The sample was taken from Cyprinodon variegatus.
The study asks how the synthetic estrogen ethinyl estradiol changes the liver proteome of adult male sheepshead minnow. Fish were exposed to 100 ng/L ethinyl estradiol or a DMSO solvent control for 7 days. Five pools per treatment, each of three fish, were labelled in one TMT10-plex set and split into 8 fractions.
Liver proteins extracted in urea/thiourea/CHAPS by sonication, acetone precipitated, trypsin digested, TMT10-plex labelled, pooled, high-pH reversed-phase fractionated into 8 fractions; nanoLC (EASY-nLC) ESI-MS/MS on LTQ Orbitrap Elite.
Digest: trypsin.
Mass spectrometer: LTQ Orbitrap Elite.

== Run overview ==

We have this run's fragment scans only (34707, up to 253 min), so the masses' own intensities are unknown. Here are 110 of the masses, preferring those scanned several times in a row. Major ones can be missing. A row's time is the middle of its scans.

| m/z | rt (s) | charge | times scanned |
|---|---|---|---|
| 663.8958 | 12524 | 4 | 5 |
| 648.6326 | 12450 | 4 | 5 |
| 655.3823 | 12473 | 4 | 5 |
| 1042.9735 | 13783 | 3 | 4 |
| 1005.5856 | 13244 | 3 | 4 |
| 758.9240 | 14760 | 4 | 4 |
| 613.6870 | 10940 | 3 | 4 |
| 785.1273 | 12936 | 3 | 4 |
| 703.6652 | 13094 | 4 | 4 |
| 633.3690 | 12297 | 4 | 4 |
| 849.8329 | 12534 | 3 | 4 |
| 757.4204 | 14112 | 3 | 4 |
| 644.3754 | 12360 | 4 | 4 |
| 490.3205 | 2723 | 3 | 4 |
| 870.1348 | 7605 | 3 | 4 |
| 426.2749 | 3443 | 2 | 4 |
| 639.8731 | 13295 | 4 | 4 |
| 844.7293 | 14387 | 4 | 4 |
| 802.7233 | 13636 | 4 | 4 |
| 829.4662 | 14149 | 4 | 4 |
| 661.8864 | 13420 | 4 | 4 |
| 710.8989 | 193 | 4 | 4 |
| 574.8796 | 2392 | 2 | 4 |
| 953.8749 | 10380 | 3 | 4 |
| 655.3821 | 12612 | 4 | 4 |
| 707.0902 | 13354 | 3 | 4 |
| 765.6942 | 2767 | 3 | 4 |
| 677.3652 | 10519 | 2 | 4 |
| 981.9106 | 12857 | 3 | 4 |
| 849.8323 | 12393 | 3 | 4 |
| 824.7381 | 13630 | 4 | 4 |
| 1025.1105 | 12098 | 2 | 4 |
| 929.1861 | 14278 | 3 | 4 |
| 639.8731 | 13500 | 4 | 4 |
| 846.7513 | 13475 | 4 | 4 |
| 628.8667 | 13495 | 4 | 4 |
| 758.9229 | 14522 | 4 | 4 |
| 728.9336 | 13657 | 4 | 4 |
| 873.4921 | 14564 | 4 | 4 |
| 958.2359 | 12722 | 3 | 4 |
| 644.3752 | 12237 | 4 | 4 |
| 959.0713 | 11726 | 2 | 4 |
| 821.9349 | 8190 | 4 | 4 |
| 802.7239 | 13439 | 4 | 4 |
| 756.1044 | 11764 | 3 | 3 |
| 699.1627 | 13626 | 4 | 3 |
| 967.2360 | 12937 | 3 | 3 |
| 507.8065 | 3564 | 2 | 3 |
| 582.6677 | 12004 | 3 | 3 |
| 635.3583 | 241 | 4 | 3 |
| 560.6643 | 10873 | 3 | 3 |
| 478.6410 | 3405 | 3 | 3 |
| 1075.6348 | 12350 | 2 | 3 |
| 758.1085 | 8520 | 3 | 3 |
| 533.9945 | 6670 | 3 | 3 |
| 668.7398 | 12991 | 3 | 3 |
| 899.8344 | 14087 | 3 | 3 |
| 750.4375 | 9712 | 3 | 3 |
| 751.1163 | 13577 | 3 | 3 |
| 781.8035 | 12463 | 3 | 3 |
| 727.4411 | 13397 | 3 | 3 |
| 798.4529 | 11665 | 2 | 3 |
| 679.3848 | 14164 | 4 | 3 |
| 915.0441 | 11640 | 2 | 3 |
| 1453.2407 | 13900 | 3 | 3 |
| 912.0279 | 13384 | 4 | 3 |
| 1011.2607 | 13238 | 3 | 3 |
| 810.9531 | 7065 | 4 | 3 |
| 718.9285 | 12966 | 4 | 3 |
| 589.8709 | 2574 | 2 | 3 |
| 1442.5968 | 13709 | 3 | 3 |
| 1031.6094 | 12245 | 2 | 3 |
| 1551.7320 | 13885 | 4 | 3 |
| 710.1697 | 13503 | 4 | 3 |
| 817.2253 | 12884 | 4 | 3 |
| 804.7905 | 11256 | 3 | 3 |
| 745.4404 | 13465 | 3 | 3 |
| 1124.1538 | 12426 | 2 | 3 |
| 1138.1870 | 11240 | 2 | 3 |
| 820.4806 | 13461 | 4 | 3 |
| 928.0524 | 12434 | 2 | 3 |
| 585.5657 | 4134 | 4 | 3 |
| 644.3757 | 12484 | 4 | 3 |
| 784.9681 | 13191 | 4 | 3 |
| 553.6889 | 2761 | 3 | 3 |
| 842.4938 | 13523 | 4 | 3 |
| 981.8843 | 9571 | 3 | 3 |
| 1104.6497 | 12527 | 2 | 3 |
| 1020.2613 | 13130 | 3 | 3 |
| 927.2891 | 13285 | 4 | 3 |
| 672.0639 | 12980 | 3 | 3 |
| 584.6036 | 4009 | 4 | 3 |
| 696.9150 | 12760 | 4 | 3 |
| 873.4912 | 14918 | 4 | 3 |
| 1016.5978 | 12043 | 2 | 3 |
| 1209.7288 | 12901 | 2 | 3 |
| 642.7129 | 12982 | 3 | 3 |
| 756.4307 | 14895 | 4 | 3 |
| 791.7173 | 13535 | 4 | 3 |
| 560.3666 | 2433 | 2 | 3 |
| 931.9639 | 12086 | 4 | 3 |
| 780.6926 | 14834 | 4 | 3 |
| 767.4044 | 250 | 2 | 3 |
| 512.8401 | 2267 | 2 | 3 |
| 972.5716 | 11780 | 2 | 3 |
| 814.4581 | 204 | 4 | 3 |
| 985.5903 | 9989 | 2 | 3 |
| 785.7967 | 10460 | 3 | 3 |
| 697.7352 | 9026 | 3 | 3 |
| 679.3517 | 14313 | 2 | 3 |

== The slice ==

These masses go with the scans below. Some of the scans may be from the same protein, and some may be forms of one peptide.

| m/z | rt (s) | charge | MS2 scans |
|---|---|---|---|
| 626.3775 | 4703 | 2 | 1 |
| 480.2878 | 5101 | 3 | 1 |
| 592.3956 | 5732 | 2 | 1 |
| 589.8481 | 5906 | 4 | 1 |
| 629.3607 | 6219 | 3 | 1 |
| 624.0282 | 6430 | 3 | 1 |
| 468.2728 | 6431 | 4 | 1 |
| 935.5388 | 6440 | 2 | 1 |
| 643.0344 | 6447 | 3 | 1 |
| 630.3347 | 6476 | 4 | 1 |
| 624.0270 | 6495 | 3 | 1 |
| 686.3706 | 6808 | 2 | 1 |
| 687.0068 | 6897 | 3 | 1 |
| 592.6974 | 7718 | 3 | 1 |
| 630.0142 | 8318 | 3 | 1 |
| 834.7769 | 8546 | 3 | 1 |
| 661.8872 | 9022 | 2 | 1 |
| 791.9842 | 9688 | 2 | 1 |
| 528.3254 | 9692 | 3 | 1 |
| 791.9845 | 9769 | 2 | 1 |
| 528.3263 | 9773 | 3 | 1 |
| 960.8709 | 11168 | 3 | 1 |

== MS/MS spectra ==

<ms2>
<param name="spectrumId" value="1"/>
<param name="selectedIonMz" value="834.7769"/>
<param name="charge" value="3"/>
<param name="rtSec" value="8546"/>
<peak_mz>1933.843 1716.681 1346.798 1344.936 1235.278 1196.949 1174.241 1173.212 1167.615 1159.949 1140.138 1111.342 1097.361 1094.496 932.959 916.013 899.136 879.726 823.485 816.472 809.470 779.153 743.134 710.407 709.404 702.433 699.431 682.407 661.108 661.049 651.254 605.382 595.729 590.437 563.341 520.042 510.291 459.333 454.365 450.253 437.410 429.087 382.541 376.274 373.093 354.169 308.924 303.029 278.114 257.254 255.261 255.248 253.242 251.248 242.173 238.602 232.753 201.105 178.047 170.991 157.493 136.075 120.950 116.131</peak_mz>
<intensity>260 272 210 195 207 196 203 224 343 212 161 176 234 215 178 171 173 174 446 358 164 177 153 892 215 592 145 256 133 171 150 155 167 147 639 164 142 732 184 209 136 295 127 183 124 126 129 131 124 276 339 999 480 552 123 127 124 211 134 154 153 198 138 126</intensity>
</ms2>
Peptide: (+229.16)-GYIFIQTDQPMYNPTQK(+229.16) [0.99]
Source protein: Complement C4B (Chido/Rodgers blood group) (A0A3Q2CHB6)
Peak identities:
136.075,imm(Y)
376.274,y1
450.253,b2
563.341,b3
605.382,y3
682.407,a4
702.433,y4
710.407,b4
816.472,y5
823.485,b5
1167.615,b8

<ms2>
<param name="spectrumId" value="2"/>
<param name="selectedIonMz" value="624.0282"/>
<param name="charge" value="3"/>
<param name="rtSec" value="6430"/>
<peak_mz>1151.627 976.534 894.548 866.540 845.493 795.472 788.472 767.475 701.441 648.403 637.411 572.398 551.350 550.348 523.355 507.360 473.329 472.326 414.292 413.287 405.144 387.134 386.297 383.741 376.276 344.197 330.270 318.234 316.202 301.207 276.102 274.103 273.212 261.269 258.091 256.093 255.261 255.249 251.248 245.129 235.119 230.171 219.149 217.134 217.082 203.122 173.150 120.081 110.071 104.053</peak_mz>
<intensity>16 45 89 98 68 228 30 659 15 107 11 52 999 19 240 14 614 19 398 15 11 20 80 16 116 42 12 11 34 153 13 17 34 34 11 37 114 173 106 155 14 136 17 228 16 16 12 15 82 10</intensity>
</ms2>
Peptide: (+229.16)-ALHPFVMGSEVPK(+229.16) [0.99]
Source protein: glutathione transferase (A0A3Q2FE54)
Peak identities:
104.053,imm(M)
110.071,imm(H)
120.081,imm(F)
217.082,internal SE
217.134,internal PF-CO
230.171,whole tag
235.119,internal HP
245.129,internal PF
256.093,internal GSE-H2O
258.091,internal MGS-H2O
273.212,a1
274.103,internal GSE
276.102,internal MGS
301.207,b1
344.197,internal PFV
376.276,y1
386.297,a2
405.144,internal MGSE
414.292,b2
473.329,y2
523.355,a3
551.350,b3
572.398,y3
648.403,b4
701.441,y4
767.475,a5
788.472,y5
795.472,b5
845.493,y6
866.540,a6
894.548,b6
976.534,y7
1151.627,b9-H2O

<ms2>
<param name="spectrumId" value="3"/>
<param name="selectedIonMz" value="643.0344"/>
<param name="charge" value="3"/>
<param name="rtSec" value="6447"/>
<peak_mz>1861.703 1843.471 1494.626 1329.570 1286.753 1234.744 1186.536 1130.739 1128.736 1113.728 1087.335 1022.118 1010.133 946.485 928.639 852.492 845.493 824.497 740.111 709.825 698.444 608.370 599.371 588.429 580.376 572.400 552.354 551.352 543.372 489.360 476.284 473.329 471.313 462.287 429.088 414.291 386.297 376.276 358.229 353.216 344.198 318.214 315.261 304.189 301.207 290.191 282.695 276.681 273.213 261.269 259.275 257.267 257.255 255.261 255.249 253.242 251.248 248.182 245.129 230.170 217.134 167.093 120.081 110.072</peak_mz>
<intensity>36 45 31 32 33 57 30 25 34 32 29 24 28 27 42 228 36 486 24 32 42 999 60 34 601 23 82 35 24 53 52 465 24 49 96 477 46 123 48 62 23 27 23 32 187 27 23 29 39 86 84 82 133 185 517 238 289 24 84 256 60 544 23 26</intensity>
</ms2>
Compared with scan 2, this peptide measures about 57.02 Da heavier. The peaks in common include that scan's b1, b2, y1, y2, y3 and y6. Shifted by that mass: that scan's b3 to 608.370, b5 to 852.492.
Peptide: (+229.16)-ALH(+57.02)PFVMGSEVPK(+229.16) [0.75]
Source protein: glutathione transferase (A0A3Q2FE54), if the peptide is right
Peak identities:
110.072,imm(H)
120.081,imm(F)
217.134,internal PF-CO
230.170,whole tag
245.129,internal PF
273.213,a1
301.207,b1
344.198,internal PFV
353.216,b4^2
376.276,y1
386.297,a2
414.291,b2
473.329,y2
476.284,b6^2
572.400,y3
580.376,a3
608.370,b3
824.497,a5
845.493,y6
852.492,b5

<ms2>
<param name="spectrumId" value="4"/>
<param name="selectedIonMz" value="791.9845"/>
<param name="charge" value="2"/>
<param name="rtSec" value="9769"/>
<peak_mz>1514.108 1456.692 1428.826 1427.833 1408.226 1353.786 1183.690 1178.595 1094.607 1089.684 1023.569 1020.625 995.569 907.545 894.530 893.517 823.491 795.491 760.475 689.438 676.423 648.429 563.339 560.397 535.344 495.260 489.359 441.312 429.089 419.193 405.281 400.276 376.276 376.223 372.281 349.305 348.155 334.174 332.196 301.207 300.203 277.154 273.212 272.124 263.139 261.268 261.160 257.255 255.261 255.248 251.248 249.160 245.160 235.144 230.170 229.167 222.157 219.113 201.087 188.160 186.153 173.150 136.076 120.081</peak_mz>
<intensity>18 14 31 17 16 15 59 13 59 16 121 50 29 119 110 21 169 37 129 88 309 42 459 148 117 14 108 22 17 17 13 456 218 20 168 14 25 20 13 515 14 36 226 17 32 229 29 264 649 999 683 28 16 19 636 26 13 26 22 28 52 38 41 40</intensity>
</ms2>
Peptide: (+229.16)-AVYLFAEALK(+229.16) [0.99]
Source protein: glutathione transferase (A0A3Q2FE54)
Peak identities:
120.081,imm(F)
136.076,imm(Y)
201.087,internal AE
219.113,internal FA
230.170,whole tag
235.144,internal VY-CO
249.160,internal YL-CO
261.160,internal LF
263.139,internal VY
272.124,internal AEA
273.212,a1
277.154,internal YL
301.207,b1
332.196,internal LFA
348.155,internal FAE
372.281,a2
376.223,internal VYL
376.276,y1
400.276,b2
419.193,internal FAEA
489.359,y2
495.260,internal YLFA
535.344,a3
560.397,y3
563.339,b3
648.429,a4
676.423,b4
689.438,y4
760.475,y5
795.491,a5
823.491,b5
894.530,b6
907.545,y6
995.569,a7
1020.625,y7
1023.569,b7
1094.607,b8
1183.690,y8

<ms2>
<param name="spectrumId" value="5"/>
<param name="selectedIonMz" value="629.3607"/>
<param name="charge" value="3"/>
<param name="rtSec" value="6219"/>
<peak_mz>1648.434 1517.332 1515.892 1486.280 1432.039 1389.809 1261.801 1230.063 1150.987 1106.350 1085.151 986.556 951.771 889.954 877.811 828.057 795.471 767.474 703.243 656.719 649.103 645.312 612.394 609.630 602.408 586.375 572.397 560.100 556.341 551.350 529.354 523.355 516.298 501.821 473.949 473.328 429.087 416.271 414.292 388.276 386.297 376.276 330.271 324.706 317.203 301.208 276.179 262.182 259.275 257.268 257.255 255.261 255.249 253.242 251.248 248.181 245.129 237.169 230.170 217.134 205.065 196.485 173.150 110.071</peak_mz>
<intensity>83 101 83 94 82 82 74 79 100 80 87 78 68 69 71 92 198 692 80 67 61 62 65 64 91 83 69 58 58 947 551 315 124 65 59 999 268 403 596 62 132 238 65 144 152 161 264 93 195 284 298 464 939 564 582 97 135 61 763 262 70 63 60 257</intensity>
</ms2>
Compared with scan 2, this peptide measures about 16.00 Da heavier. The peaks in common include that scan's b1, b2, b3, b5, y1, y2 and y3.
Peptide: (+229.16)-ALHPFVM(+15.99)GSEVPK(+229.16) [0.99]
Source protein: glutathione transferase (A0A3Q2FE54)
Peak identities:
110.071,imm(H)
230.170,whole tag
237.169,y2^2
276.179,b3^2
301.208,b1
324.706,b4^2
376.276,y1
386.297,a2
414.292,b2
473.328,y2
523.355,a3
551.350,b3
572.397,y3
767.474,a5
795.471,b5

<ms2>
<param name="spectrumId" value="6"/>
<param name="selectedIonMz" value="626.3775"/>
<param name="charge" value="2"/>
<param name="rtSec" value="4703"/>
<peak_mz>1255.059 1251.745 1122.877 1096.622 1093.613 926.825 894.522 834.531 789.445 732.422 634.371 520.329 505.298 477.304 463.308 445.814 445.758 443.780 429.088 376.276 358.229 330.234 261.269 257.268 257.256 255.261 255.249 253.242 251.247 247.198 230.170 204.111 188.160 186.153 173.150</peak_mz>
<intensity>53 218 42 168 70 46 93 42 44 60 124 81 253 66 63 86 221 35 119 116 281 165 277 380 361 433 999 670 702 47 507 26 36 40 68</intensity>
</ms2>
Peptide: (+229.16)-QFINGSK(+229.16) [0.99]
Source protein: glutathione transferase (A0A3Q2FE54)
Peak identities:
230.170,whole tag
330.234,a1
358.229,b1
376.276,y1
463.308,y2
477.304,a2
505.298,b2
520.329,y3
634.371,y4
732.422,b4
789.445,b5
894.522,y6
1251.745,parent

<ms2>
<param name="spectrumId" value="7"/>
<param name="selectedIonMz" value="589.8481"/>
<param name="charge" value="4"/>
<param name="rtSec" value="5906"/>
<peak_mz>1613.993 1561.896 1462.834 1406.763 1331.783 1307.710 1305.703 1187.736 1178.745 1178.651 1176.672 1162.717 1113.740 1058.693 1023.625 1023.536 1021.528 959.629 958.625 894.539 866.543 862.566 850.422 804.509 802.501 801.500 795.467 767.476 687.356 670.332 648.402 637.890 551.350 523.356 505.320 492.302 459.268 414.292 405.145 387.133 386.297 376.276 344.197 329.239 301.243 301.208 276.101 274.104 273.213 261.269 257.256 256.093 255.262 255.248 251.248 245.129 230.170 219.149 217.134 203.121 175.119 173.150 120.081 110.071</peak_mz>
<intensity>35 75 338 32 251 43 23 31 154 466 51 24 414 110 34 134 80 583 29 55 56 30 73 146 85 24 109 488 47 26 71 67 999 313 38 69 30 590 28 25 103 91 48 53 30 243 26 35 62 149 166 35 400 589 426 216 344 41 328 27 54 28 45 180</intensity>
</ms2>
Against scan 2, this peptide measures about 486.30 Da heavier. Shared peaks include that scan's b1, b2, b3, b4, b5, b6 and y1. Moved by the same mass: that scan's y2 to 959.629 (y4 here), y3 to 1058.693 (y5 here), y4 to 1187.736 (y6 here), y6 to 1331.783 (y8 here), y7 to 1462.834 (y9 here).
Peptide: (+229.16)-ALHPFVMGSEVPK(+229.16)EK(+229.16) [0.99]
Source protein: glutathione transferase (A0A3Q2FE54)
Peak identities:
110.071,imm(H)
120.081,imm(F)
217.134,internal PF-CO
230.170,whole tag
245.129,internal PF
256.093,internal GSE-H2O
273.213,a1
274.104,internal GSE
276.101,internal MGS
301.208,b1
344.197,internal PFV
376.276,y1
386.297,a2
405.145,internal MGSE
414.292,b2
505.320,y2
523.356,a3
551.350,b3
637.890,y7^2
648.402,b4
767.476,a5
795.467,b5
862.566,y3
866.543,a6
894.539,b6
959.629,y4
1058.693,y5
1187.736,y6
1331.783,y8
1462.834,y9
1561.896,y10

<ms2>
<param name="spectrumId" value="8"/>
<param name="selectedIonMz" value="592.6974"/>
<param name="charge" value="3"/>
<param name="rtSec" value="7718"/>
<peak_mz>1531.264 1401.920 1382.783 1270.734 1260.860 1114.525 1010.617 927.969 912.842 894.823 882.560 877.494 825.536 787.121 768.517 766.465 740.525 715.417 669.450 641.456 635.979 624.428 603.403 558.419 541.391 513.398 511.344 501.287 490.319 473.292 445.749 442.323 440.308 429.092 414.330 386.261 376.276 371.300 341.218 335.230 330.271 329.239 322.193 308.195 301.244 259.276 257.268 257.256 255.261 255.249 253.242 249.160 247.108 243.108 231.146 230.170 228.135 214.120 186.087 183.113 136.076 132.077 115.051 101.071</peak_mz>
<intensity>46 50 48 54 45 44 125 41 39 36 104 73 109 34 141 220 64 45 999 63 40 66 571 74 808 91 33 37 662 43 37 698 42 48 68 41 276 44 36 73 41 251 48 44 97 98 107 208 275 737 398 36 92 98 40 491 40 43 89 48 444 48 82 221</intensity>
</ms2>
Peptide: (+229.16)-VLVQVGGQYLNK(+229.16) [0.99]
Source protein: Complement C4B (Chido/Rodgers blood group) (A0A3Q2CHB6)
Peak identities:
101.071,imm(Q)
115.051,internal GG
136.076,imm(Y)
186.087,internal GQ
214.120,internal VGG
228.135,internal VQ
230.170,whole tag
243.108,internal GGQ
301.244,a1
329.239,b1
341.218,internal LVQ
376.276,y1
414.330,a2
442.323,b2
473.292,y2-NH3
490.319,y2
513.398,a3
541.391,b3
603.403,y3
641.456,a4
669.450,b4
740.525,a5
766.465,y4
768.517,b5
825.536,b6
877.494,y5-NH3
882.560,b7
1010.617,b8

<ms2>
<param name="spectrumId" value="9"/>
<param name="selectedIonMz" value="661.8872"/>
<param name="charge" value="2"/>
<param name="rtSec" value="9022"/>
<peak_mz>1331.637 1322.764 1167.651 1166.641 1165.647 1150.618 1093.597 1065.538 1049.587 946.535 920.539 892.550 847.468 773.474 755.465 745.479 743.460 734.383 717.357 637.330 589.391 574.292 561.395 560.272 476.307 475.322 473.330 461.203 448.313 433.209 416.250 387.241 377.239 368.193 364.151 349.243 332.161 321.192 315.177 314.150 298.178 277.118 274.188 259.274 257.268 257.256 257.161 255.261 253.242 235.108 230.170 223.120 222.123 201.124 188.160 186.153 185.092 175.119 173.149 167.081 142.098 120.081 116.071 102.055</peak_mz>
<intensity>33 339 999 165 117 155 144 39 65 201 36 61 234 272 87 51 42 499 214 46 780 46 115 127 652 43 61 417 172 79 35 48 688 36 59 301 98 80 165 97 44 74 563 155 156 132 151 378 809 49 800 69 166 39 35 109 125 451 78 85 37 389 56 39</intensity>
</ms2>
Peptide: (+229.16)-FVLPSFEVR [0.99]
Source protein: Complement C4B (Chido/Rodgers blood group) (A0A3Q2CHB6)
Peak identities:
102.055,imm(E)
120.081,imm(F)
167.081,internal PS-H2O
175.119,y1
185.092,internal PS
230.170,whole tag
235.108,internal SF
257.161,y2-NH3
274.188,y2
277.118,internal FE
298.178,internal LPS
314.150,internal PSF-H2O
332.161,internal PSF
349.243,a1
364.151,internal SFE
377.239,b1
448.313,a2
461.203,internal PSFE
476.307,b2
560.272,internal PSFEV
561.395,a3
589.391,b3
637.330,y5
717.357,y6-NH3
734.383,y6
745.479,a5
755.465,b5-H2O
773.474,b5
847.468,y7
892.550,a6
920.539,b6
946.535,y8
1049.587,b7
1322.764,parent

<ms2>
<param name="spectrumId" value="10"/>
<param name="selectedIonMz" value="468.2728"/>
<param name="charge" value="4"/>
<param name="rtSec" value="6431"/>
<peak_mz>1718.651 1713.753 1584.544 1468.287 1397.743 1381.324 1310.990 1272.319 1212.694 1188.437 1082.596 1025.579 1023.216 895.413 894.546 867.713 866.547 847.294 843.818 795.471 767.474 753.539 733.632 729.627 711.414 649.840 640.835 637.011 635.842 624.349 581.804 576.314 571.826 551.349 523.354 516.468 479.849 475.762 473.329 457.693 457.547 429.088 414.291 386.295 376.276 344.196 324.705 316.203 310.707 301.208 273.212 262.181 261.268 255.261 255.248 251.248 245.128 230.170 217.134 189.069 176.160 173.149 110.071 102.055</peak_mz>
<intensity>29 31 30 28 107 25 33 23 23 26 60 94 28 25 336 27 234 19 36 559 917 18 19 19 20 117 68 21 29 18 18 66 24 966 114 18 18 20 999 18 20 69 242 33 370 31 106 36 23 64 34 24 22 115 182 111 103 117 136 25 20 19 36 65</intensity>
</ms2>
The same neutral mass as scan 2, in a different charge state and at about the same time. Shared peaks include scan 2's b1, b2, b3, b5, b6, y1 and y2.
Peptide: (+229.16)-ALHPFVMGSEVPK(+229.16) [0.99]
Source protein: glutathione transferase (A0A3Q2FE54)
Peak identities:
102.055,imm(E)
110.071,imm(H)
189.069,internal MG
217.134,internal PF-CO
230.170,whole tag
245.128,internal PF
273.212,a1
301.208,b1
324.705,b4^2
344.196,internal PFV
376.276,y1
386.295,a2
414.291,b2
473.329,y2
523.354,a3
551.349,b3
576.314,b9-H2O^2
640.835,b10-H2O^2
649.840,b10^2
767.474,a5
795.471,b5
866.547,a6
894.546,b6
1025.579,b7
1082.596,b8
1397.743,b11

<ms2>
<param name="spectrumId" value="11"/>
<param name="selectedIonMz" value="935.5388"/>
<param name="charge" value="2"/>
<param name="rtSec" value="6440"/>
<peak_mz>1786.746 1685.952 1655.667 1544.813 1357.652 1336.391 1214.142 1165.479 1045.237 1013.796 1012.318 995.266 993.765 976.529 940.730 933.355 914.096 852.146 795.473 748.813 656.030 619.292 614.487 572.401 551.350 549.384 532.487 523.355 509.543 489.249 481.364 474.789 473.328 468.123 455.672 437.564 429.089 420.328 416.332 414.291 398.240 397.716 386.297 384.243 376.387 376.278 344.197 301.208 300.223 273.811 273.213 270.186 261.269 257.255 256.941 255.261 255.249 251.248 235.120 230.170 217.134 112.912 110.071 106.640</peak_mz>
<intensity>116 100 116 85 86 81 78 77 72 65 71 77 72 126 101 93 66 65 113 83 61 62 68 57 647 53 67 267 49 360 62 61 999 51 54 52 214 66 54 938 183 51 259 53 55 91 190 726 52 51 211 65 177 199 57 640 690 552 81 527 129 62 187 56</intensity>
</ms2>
Same neutral mass as scan 2, at another charge and at about the same time. Shared peaks include scan 2's b1, b2, b3, b5, y1, y2, y3 and y7.
Peptide: (+229.16)-ALHPFVMGSEVPK(+229.16) [0.99]
Source protein: glutathione transferase (A0A3Q2FE54)
Peak identities:
110.071,imm(H)
230.170,whole tag
235.120,internal HP
273.213,a1
301.208,b1
344.197,internal PFV
376.278,y1
386.297,a2
414.291,b2
473.328,y2
523.355,a3
551.350,b3
572.401,y3
619.292,internal PFVMGS
795.473,b5
976.529,y7

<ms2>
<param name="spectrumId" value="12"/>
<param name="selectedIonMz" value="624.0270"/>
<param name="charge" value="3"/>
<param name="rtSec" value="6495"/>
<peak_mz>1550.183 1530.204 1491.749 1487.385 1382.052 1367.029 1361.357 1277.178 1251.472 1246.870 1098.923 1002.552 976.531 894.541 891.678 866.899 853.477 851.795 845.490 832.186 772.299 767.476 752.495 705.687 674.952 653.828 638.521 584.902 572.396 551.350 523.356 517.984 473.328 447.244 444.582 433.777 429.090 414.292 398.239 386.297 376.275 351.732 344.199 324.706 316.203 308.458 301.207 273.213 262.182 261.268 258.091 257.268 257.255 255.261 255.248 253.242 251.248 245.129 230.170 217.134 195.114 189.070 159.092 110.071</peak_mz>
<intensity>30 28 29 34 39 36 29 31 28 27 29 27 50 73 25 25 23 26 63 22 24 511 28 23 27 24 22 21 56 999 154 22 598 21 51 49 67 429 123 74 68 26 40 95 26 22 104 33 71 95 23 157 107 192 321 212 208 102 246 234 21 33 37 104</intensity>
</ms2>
The same neutral mass as scan 10, at another charge. The peaks in common include scan 10's b1, b2, b3, b4^2, b6, y1 and y2.
Peptide: (+229.16)-ALHPFVMGSEVPK(+229.16) [0.99]
Source protein: glutathione transferase (A0A3Q2FE54)
Peak identities:
110.071,imm(H)
189.070,internal MG
217.134,internal PF-CO
230.170,whole tag
245.129,internal PF
273.213,a1
301.207,b1
324.706,b4^2
344.199,internal PFV
376.275,y1
386.297,a2
398.239,b5^2
414.292,b2
473.328,y2
523.356,a3
551.350,b3
572.396,y3
845.490,y6
894.541,b6
976.531,y7

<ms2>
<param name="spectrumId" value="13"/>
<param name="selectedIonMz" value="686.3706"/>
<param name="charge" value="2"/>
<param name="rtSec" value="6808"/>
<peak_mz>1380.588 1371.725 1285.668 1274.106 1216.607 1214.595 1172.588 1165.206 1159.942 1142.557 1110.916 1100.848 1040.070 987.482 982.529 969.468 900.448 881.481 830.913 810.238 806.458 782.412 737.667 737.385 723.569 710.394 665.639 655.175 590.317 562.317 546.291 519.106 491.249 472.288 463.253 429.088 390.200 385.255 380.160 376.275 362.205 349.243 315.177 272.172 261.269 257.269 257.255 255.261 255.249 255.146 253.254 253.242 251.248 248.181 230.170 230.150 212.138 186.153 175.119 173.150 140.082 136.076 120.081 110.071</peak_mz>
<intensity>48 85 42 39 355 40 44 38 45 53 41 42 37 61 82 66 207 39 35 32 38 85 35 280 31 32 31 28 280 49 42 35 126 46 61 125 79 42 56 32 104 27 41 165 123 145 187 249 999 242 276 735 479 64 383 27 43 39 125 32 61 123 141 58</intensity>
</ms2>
Peptide: (+229.16)-C(+57.02)TVFYSLPR [0.99]
Source protein: Complement C4B (Chido/Rodgers blood group) (A0A3Q2CHB6)
Peak identities:
120.081,imm(F)
136.076,imm(Y)
175.119,y1
230.170,whole tag
255.146,y2-NH3
272.172,y2
362.205,a1
385.255,y3
390.200,b1
463.253,a2
472.288,y4
491.249,b2
562.317,a3
590.317,b3
737.385,b4
782.412,y6
881.481,y7
900.448,b5
969.468,b6-H2O
982.529,y8
987.482,b6
1371.725,parent

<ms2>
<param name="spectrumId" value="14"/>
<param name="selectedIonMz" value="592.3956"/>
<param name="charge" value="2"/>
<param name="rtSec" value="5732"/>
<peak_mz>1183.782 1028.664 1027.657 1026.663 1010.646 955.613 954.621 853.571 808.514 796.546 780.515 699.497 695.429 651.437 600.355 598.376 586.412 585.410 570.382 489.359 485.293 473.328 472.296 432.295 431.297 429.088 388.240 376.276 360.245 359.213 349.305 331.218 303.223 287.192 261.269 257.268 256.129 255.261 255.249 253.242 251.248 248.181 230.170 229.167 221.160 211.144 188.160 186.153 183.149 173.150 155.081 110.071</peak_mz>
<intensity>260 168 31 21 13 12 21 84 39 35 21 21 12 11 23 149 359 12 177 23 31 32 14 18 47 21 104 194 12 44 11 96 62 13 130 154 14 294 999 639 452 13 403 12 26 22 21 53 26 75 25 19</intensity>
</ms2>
Peptide: (+229.16)-TGPLPIK(+229.16) [0.95]
Source protein: Complement C4B (Chido/Rodgers blood group) (A0A3Q2CHB6)
Peak identities:
230.170,whole tag
303.223,a1
331.218,b1
360.245,a2
376.276,y1
388.240,b2
485.293,b3
489.359,y2
570.382,a4
586.412,y3
598.376,b4
695.429,b5
699.497,y4
780.515,a6
796.546,y5
808.514,b6
853.571,y6
1183.782,parent

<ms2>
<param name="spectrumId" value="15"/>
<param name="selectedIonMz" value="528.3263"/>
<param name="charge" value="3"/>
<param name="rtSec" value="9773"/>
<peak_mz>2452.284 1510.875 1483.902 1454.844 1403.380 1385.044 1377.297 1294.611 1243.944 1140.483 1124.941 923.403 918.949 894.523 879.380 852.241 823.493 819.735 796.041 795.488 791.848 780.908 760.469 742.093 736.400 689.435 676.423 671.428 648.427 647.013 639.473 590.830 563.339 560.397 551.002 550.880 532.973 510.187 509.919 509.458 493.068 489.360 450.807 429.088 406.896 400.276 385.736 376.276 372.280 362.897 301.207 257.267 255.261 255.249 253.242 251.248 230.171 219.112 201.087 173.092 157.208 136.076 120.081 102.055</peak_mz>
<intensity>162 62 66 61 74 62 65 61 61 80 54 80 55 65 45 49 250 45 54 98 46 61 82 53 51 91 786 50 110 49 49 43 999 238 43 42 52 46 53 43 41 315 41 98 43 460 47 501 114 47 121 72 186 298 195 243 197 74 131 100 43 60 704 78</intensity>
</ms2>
The same neutral mass as scan 4, in a different charge state and at about the same time. Shared peaks include that scan's b4, b5, b6, y1, y2, y3, y4 and y5.
Peptide: (+229.16)-AVYLFAEALK(+229.16) [0.99]
Source protein: glutathione transferase (A0A3Q2FE54)
Peak identities:
102.055,imm(E)
120.081,imm(F)
136.076,imm(Y)
173.092,internal AE-CO
201.087,internal AE
219.112,internal FA
230.171,whole tag
301.207,b1
372.280,a2
376.276,y1
400.276,b2
489.360,y2
560.397,y3
563.339,b3
648.427,a4
671.428,y4-H2O
676.423,b4
689.435,y4
760.469,y5
823.493,b5
894.523,b6

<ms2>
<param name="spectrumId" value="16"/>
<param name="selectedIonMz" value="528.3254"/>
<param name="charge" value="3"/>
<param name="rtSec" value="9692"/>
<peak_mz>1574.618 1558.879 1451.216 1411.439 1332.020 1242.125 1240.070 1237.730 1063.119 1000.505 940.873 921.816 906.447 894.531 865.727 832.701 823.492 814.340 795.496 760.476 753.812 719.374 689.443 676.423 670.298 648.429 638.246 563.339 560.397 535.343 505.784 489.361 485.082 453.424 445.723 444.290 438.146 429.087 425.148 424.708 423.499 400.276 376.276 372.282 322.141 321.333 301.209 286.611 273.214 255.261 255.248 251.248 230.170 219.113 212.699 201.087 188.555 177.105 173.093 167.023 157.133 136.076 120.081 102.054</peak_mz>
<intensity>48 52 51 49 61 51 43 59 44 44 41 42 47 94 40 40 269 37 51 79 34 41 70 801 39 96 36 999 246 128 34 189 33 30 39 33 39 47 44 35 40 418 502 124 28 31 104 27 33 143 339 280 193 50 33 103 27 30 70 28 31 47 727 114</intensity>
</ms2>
Same neutral mass as scan 4, at another charge. Recurring here: scan 4's b4, b5, b6, y1, y2, y3, y4 and y5.
Peptide: (+229.16)-AVYLFAEALK(+229.16) [0.99]
Source protein: glutathione transferase (A0A3Q2FE54)
Peak identities:
102.054,imm(E)
120.081,imm(F)
136.076,imm(Y)
173.093,internal AE-CO
201.087,internal AE
219.113,internal FA
230.170,whole tag
273.214,a1
301.209,b1
372.282,a2
376.276,y1
400.276,b2
489.361,y2
535.343,a3
560.397,y3
563.339,b3
648.429,a4
676.423,b4
689.443,y4
760.476,y5
795.496,a5
823.492,b5
894.531,b6

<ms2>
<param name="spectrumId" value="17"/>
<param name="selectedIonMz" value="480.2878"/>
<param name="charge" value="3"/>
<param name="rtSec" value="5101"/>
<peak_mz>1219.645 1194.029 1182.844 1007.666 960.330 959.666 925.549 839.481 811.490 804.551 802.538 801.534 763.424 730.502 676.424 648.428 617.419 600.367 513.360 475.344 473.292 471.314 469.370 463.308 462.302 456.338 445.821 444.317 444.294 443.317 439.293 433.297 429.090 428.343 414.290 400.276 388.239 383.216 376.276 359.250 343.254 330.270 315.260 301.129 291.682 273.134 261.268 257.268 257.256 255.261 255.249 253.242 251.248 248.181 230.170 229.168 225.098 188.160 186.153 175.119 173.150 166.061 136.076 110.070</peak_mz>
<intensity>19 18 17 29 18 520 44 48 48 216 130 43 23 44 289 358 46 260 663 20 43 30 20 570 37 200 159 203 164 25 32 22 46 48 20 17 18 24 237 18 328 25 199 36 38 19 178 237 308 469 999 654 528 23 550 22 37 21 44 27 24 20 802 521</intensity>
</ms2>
Peptide: (+229.16)-LIGYYHSK(+229.16) [0.98]
Source protein: Complement C4B (Chido/Rodgers blood group) (A0A3Q2CHB6)
Peak identities:
110.070,imm(H)
136.076,imm(Y)
230.170,whole tag
291.682,y3-H2O^2
315.260,a1
343.254,b1
359.250,y1-NH3
376.276,y1
428.343,a2
456.338,b2
463.308,y2
513.360,b3
600.367,y3
648.428,a4
676.424,b4
763.424,y4
811.490,a5
839.481,b5

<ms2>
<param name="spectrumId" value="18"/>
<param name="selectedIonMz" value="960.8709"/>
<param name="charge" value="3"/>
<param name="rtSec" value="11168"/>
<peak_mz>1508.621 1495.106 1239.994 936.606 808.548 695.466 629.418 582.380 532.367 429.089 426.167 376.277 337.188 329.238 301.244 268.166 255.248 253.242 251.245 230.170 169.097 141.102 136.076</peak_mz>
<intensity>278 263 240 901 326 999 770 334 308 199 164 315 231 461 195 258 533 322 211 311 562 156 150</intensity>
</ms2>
Peptide: (+229.16)-VPVGLLQPAPAVFYDYYEPGVK(+229.16) [0.90]
Source protein: Complement C4B (Chido/Rodgers blood group) (A0A3Q2CHB6)
Peak identities:
136.076,imm(Y)
141.102,internal PA-CO
169.097,internal PA
230.170,whole tag
268.166,internal PAV
301.244,a1
329.238,b1
337.188,internal PAPA
376.277,y1
426.167,internal FYD
532.367,y3
582.380,b4
629.418,y4
695.466,b5
808.548,b6
936.606,b7

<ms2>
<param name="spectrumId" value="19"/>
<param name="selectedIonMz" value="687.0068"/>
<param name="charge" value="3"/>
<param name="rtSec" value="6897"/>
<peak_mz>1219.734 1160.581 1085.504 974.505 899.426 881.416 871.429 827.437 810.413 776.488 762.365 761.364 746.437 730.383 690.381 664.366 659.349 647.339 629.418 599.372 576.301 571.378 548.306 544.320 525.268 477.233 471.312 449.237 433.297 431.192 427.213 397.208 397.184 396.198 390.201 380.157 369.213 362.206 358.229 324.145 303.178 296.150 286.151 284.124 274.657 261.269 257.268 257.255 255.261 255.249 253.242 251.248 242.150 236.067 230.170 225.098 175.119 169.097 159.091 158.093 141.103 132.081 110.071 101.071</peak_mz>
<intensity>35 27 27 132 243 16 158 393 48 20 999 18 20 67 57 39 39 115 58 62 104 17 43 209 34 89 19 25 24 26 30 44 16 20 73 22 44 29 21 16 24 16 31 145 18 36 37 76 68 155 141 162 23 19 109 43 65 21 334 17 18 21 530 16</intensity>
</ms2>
Peptide: (+229.16)-C(+57.02)SVADHWFPADLQQR [0.99]
Source protein: glutathione transferase (A0A3Q2FE54)
Peak identities:
101.071,imm(Q)
110.071,imm(H)
141.103,internal PA-CO
158.093,y1-NH3
159.091,imm(W)
169.097,internal PA
175.119,y1
230.170,whole tag
242.150,internal LQ
284.124,internal PAD
286.151,y2-NH3
296.150,internal HW-CO
303.178,y2
324.145,internal HW
362.206,a1
390.201,b1
397.208,internal PADL
431.192,internal FPAD
449.237,a2
477.233,b2
525.268,internal PADLQ
544.320,y4
548.306,a3
576.301,b3
647.339,b4
659.349,y5
730.383,y6
762.365,b5
810.413,y7-NH3
827.437,y7
871.429,a6
881.416,b6-H2O
899.426,b6
974.505,y8
1085.504,b7
1160.581,y9

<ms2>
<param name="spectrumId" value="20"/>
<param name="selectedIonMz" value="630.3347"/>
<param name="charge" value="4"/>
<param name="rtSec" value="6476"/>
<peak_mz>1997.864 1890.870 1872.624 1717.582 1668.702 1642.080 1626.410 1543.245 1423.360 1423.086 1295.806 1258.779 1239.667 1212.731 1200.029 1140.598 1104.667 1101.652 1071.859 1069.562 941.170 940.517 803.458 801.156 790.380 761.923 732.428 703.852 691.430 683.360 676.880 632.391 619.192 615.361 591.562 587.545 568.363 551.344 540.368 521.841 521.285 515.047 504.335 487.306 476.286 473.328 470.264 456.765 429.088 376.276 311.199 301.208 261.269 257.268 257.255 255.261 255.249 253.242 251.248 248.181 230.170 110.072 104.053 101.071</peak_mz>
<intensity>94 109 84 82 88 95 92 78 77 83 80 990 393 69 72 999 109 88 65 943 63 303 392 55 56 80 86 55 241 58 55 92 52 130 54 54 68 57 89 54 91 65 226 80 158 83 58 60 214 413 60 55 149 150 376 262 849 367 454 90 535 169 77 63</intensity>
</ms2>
Peptide: (+229.16)-LFNQAHEAVLNSSDMQQK(+229.16) [0.99]
Source protein: glutathione transferase (A0A3Q2FE54)
Peak identities:
101.071,imm(Q)
104.053,imm(M)
110.072,imm(H)
230.170,whole tag
376.276,y1
487.306,y2-NH3
504.335,y2
615.361,y3-NH3
632.391,y3
676.880,b10^2
732.428,b4
803.458,b5
940.517,b6
1069.562,b7
1140.598,b8
1239.667,b9

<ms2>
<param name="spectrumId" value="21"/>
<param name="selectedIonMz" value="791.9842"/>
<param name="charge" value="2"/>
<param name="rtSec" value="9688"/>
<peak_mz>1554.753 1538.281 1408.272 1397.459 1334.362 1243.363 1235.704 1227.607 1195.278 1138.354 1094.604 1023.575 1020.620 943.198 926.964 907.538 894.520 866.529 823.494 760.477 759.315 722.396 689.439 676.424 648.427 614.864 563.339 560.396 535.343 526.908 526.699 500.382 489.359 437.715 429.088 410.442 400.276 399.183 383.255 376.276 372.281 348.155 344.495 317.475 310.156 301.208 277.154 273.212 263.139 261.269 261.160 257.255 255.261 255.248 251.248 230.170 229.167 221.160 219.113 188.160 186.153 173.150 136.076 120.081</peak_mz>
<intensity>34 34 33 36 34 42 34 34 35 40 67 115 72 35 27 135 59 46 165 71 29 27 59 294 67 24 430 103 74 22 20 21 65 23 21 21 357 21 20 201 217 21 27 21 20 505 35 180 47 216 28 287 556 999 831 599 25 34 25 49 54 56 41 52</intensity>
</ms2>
Same neutral mass as scan 16, in a different charge state and at about the same time. The peaks in common include that scan's b4, b5, b6, y1, y2, y3, y4 and y5.
Peptide: (+229.16)-AVYLFAEALK(+229.16) [0.99]
Source protein: glutathione transferase (A0A3Q2FE54)
Peak identities:
120.081,imm(F)
136.076,imm(Y)
219.113,internal FA
230.170,whole tag
261.160,internal LF
263.139,internal VY
273.212,a1
277.154,internal YL
301.208,b1
348.155,internal FAE
372.281,a2
376.276,y1
400.276,b2
489.359,y2
535.343,a3
560.396,y3
563.339,b3
648.427,a4
676.424,b4
689.439,y4
760.477,y5
823.494,b5
866.529,a6
894.520,b6
907.538,y6
1020.620,y7
1023.575,b7
1094.604,b8

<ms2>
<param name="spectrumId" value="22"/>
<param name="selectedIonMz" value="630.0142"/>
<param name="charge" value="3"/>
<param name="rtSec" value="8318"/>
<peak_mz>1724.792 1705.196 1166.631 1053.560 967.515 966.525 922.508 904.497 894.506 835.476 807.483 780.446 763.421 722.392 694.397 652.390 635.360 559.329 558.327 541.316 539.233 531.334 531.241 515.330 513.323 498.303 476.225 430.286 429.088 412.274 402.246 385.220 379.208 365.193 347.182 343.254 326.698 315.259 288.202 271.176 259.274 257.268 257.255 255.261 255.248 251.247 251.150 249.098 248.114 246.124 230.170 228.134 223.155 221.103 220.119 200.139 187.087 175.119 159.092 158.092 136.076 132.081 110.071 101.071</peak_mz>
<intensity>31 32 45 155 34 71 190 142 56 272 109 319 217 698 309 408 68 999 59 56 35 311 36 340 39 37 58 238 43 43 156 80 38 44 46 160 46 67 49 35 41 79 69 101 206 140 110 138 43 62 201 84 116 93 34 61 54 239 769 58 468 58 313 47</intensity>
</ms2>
Peptide: (+229.16)-LSEYLSWQHLNLR [0.99]
Source protein: glutathione transferase (A0A3Q2FE54)
Peak identities:
101.071,imm(Q)
110.071,imm(H)
136.076,imm(Y)
158.092,y1-NH3
159.092,imm(W)
175.119,y1
200.139,internal LN-CO
223.155,internal HL-CO
228.134,internal LN
230.170,whole tag
251.150,internal HL
271.176,y2-NH3
288.202,y2
315.259,a1
326.698,y5^2
343.254,b1
365.193,internal HLN
379.208,internal QHL
385.220,y3-NH3
402.246,y3
412.274,b2-H2O
430.286,b2
498.303,y4-NH3
515.330,y4
531.334,a3
539.233,internal SWQH
541.316,b3-H2O
559.329,b3
635.360,y5-NH3
652.390,y5
694.397,a4
722.392,b4
763.421,y6-NH3
780.446,y6
807.483,a5
835.476,b5
904.497,b6-H2O
922.508,b6
966.525,y7
1053.560,y8
1166.631,y9

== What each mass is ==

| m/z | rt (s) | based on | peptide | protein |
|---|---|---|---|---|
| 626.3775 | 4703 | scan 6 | (+229.16)-QFINGSK(+229.16) | glutathione transferase (A0A3Q2FE54) |
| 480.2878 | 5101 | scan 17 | (+229.16)-LIGYYHSK(+229.16) | Complement C4B (Chido/Rodgers blood group) (A0A3Q2CHB6) |
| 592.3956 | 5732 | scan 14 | (+229.16)-TGPLPIK(+229.16) | Complement C4B (Chido/Rodgers blood group) (A0A3Q2CHB6) |
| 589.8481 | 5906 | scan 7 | (+229.16)-ALHPFVMGSEVPK(+229.16)EK(+229.16) | glutathione transferase (A0A3Q2FE54) |
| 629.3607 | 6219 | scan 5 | (+229.16)-ALHPFVM(+15.99)GSEVPK(+229.16) | glutathione transferase (A0A3Q2FE54) |
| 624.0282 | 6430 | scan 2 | (+229.16)-ALHPFVMGSEVPK(+229.16) | glutathione transferase (A0A3Q2FE54) |
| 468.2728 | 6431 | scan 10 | (+229.16)-ALHPFVMGSEVPK(+229.16) | glutathione transferase (A0A3Q2FE54) |
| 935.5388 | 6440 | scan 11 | (+229.16)-ALHPFVMGSEVPK(+229.16) | glutathione transferase (A0A3Q2FE54) |
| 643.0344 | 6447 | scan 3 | (+229.16)-ALH(+57.02)PFVMGSEVPK(+229.16) (uncertain) | glutathione transferase (A0A3Q2FE54), if the peptide is right |
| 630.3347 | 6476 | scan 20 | (+229.16)-LFNQAHEAVLNSSDMQQK(+229.16) | glutathione transferase (A0A3Q2FE54) |
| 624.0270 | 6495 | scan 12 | (+229.16)-ALHPFVMGSEVPK(+229.16) | glutathione transferase (A0A3Q2FE54) |
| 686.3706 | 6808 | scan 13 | (+229.16)-C(+57.02)TVFYSLPR | Complement C4B (Chido/Rodgers blood group) (A0A3Q2CHB6) |
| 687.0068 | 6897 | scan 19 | (+229.16)-C(+57.02)SVADHWFPADLQQR | glutathione transferase (A0A3Q2FE54) |
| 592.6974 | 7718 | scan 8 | (+229.16)-VLVQVGGQYLNK(+229.16) | Complement C4B (Chido/Rodgers blood group) (A0A3Q2CHB6) |
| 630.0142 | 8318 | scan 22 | (+229.16)-LSEYLSWQHLNLR | glutathione transferase (A0A3Q2FE54) |
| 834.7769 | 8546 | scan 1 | (+229.16)-GYIFIQTDQPMYNPTQK(+229.16) | Complement C4B (Chido/Rodgers blood group) (A0A3Q2CHB6) |
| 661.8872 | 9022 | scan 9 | (+229.16)-FVLPSFEVR | Complement C4B (Chido/Rodgers blood group) (A0A3Q2CHB6) |
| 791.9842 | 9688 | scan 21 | (+229.16)-AVYLFAEALK(+229.16) | glutathione transferase (A0A3Q2FE54) |
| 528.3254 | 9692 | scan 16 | (+229.16)-AVYLFAEALK(+229.16) | glutathione transferase (A0A3Q2FE54) |
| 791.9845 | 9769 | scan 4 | (+229.16)-AVYLFAEALK(+229.16) | glutathione transferase (A0A3Q2FE54) |
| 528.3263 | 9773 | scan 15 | (+229.16)-AVYLFAEALK(+229.16) | glutathione transferase (A0A3Q2FE54) |
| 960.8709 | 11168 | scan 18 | (+229.16)-VPVGLLQPAPAVFYDYYEPGVK(+229.16) | Complement C4B (Chido/Rodgers blood group) (A0A3Q2CHB6) |

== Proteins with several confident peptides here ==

- Scans 1, 8, 9, 13, 14, 17 and 18: 7 peptides of Complement C4B (Chido/Rodgers blood group) (A0A3Q2CHB6). These scans cover residues 45-56, 130-146, 227-235, 522-529, 887-893 and 1491-1521 of its 1691 residues.
- Scans 2, 4, 5, 6, 7, 10, 11, 12, 15, 16, 19, 20, 21 and 22: 7 peptides of glutathione transferase (A0A3Q2FE54). These scans cover residues 15-24, 77-91, 94-106, 117-131, 155-161 and 205-222 of its 241 residues. Scan 3 may belong here too.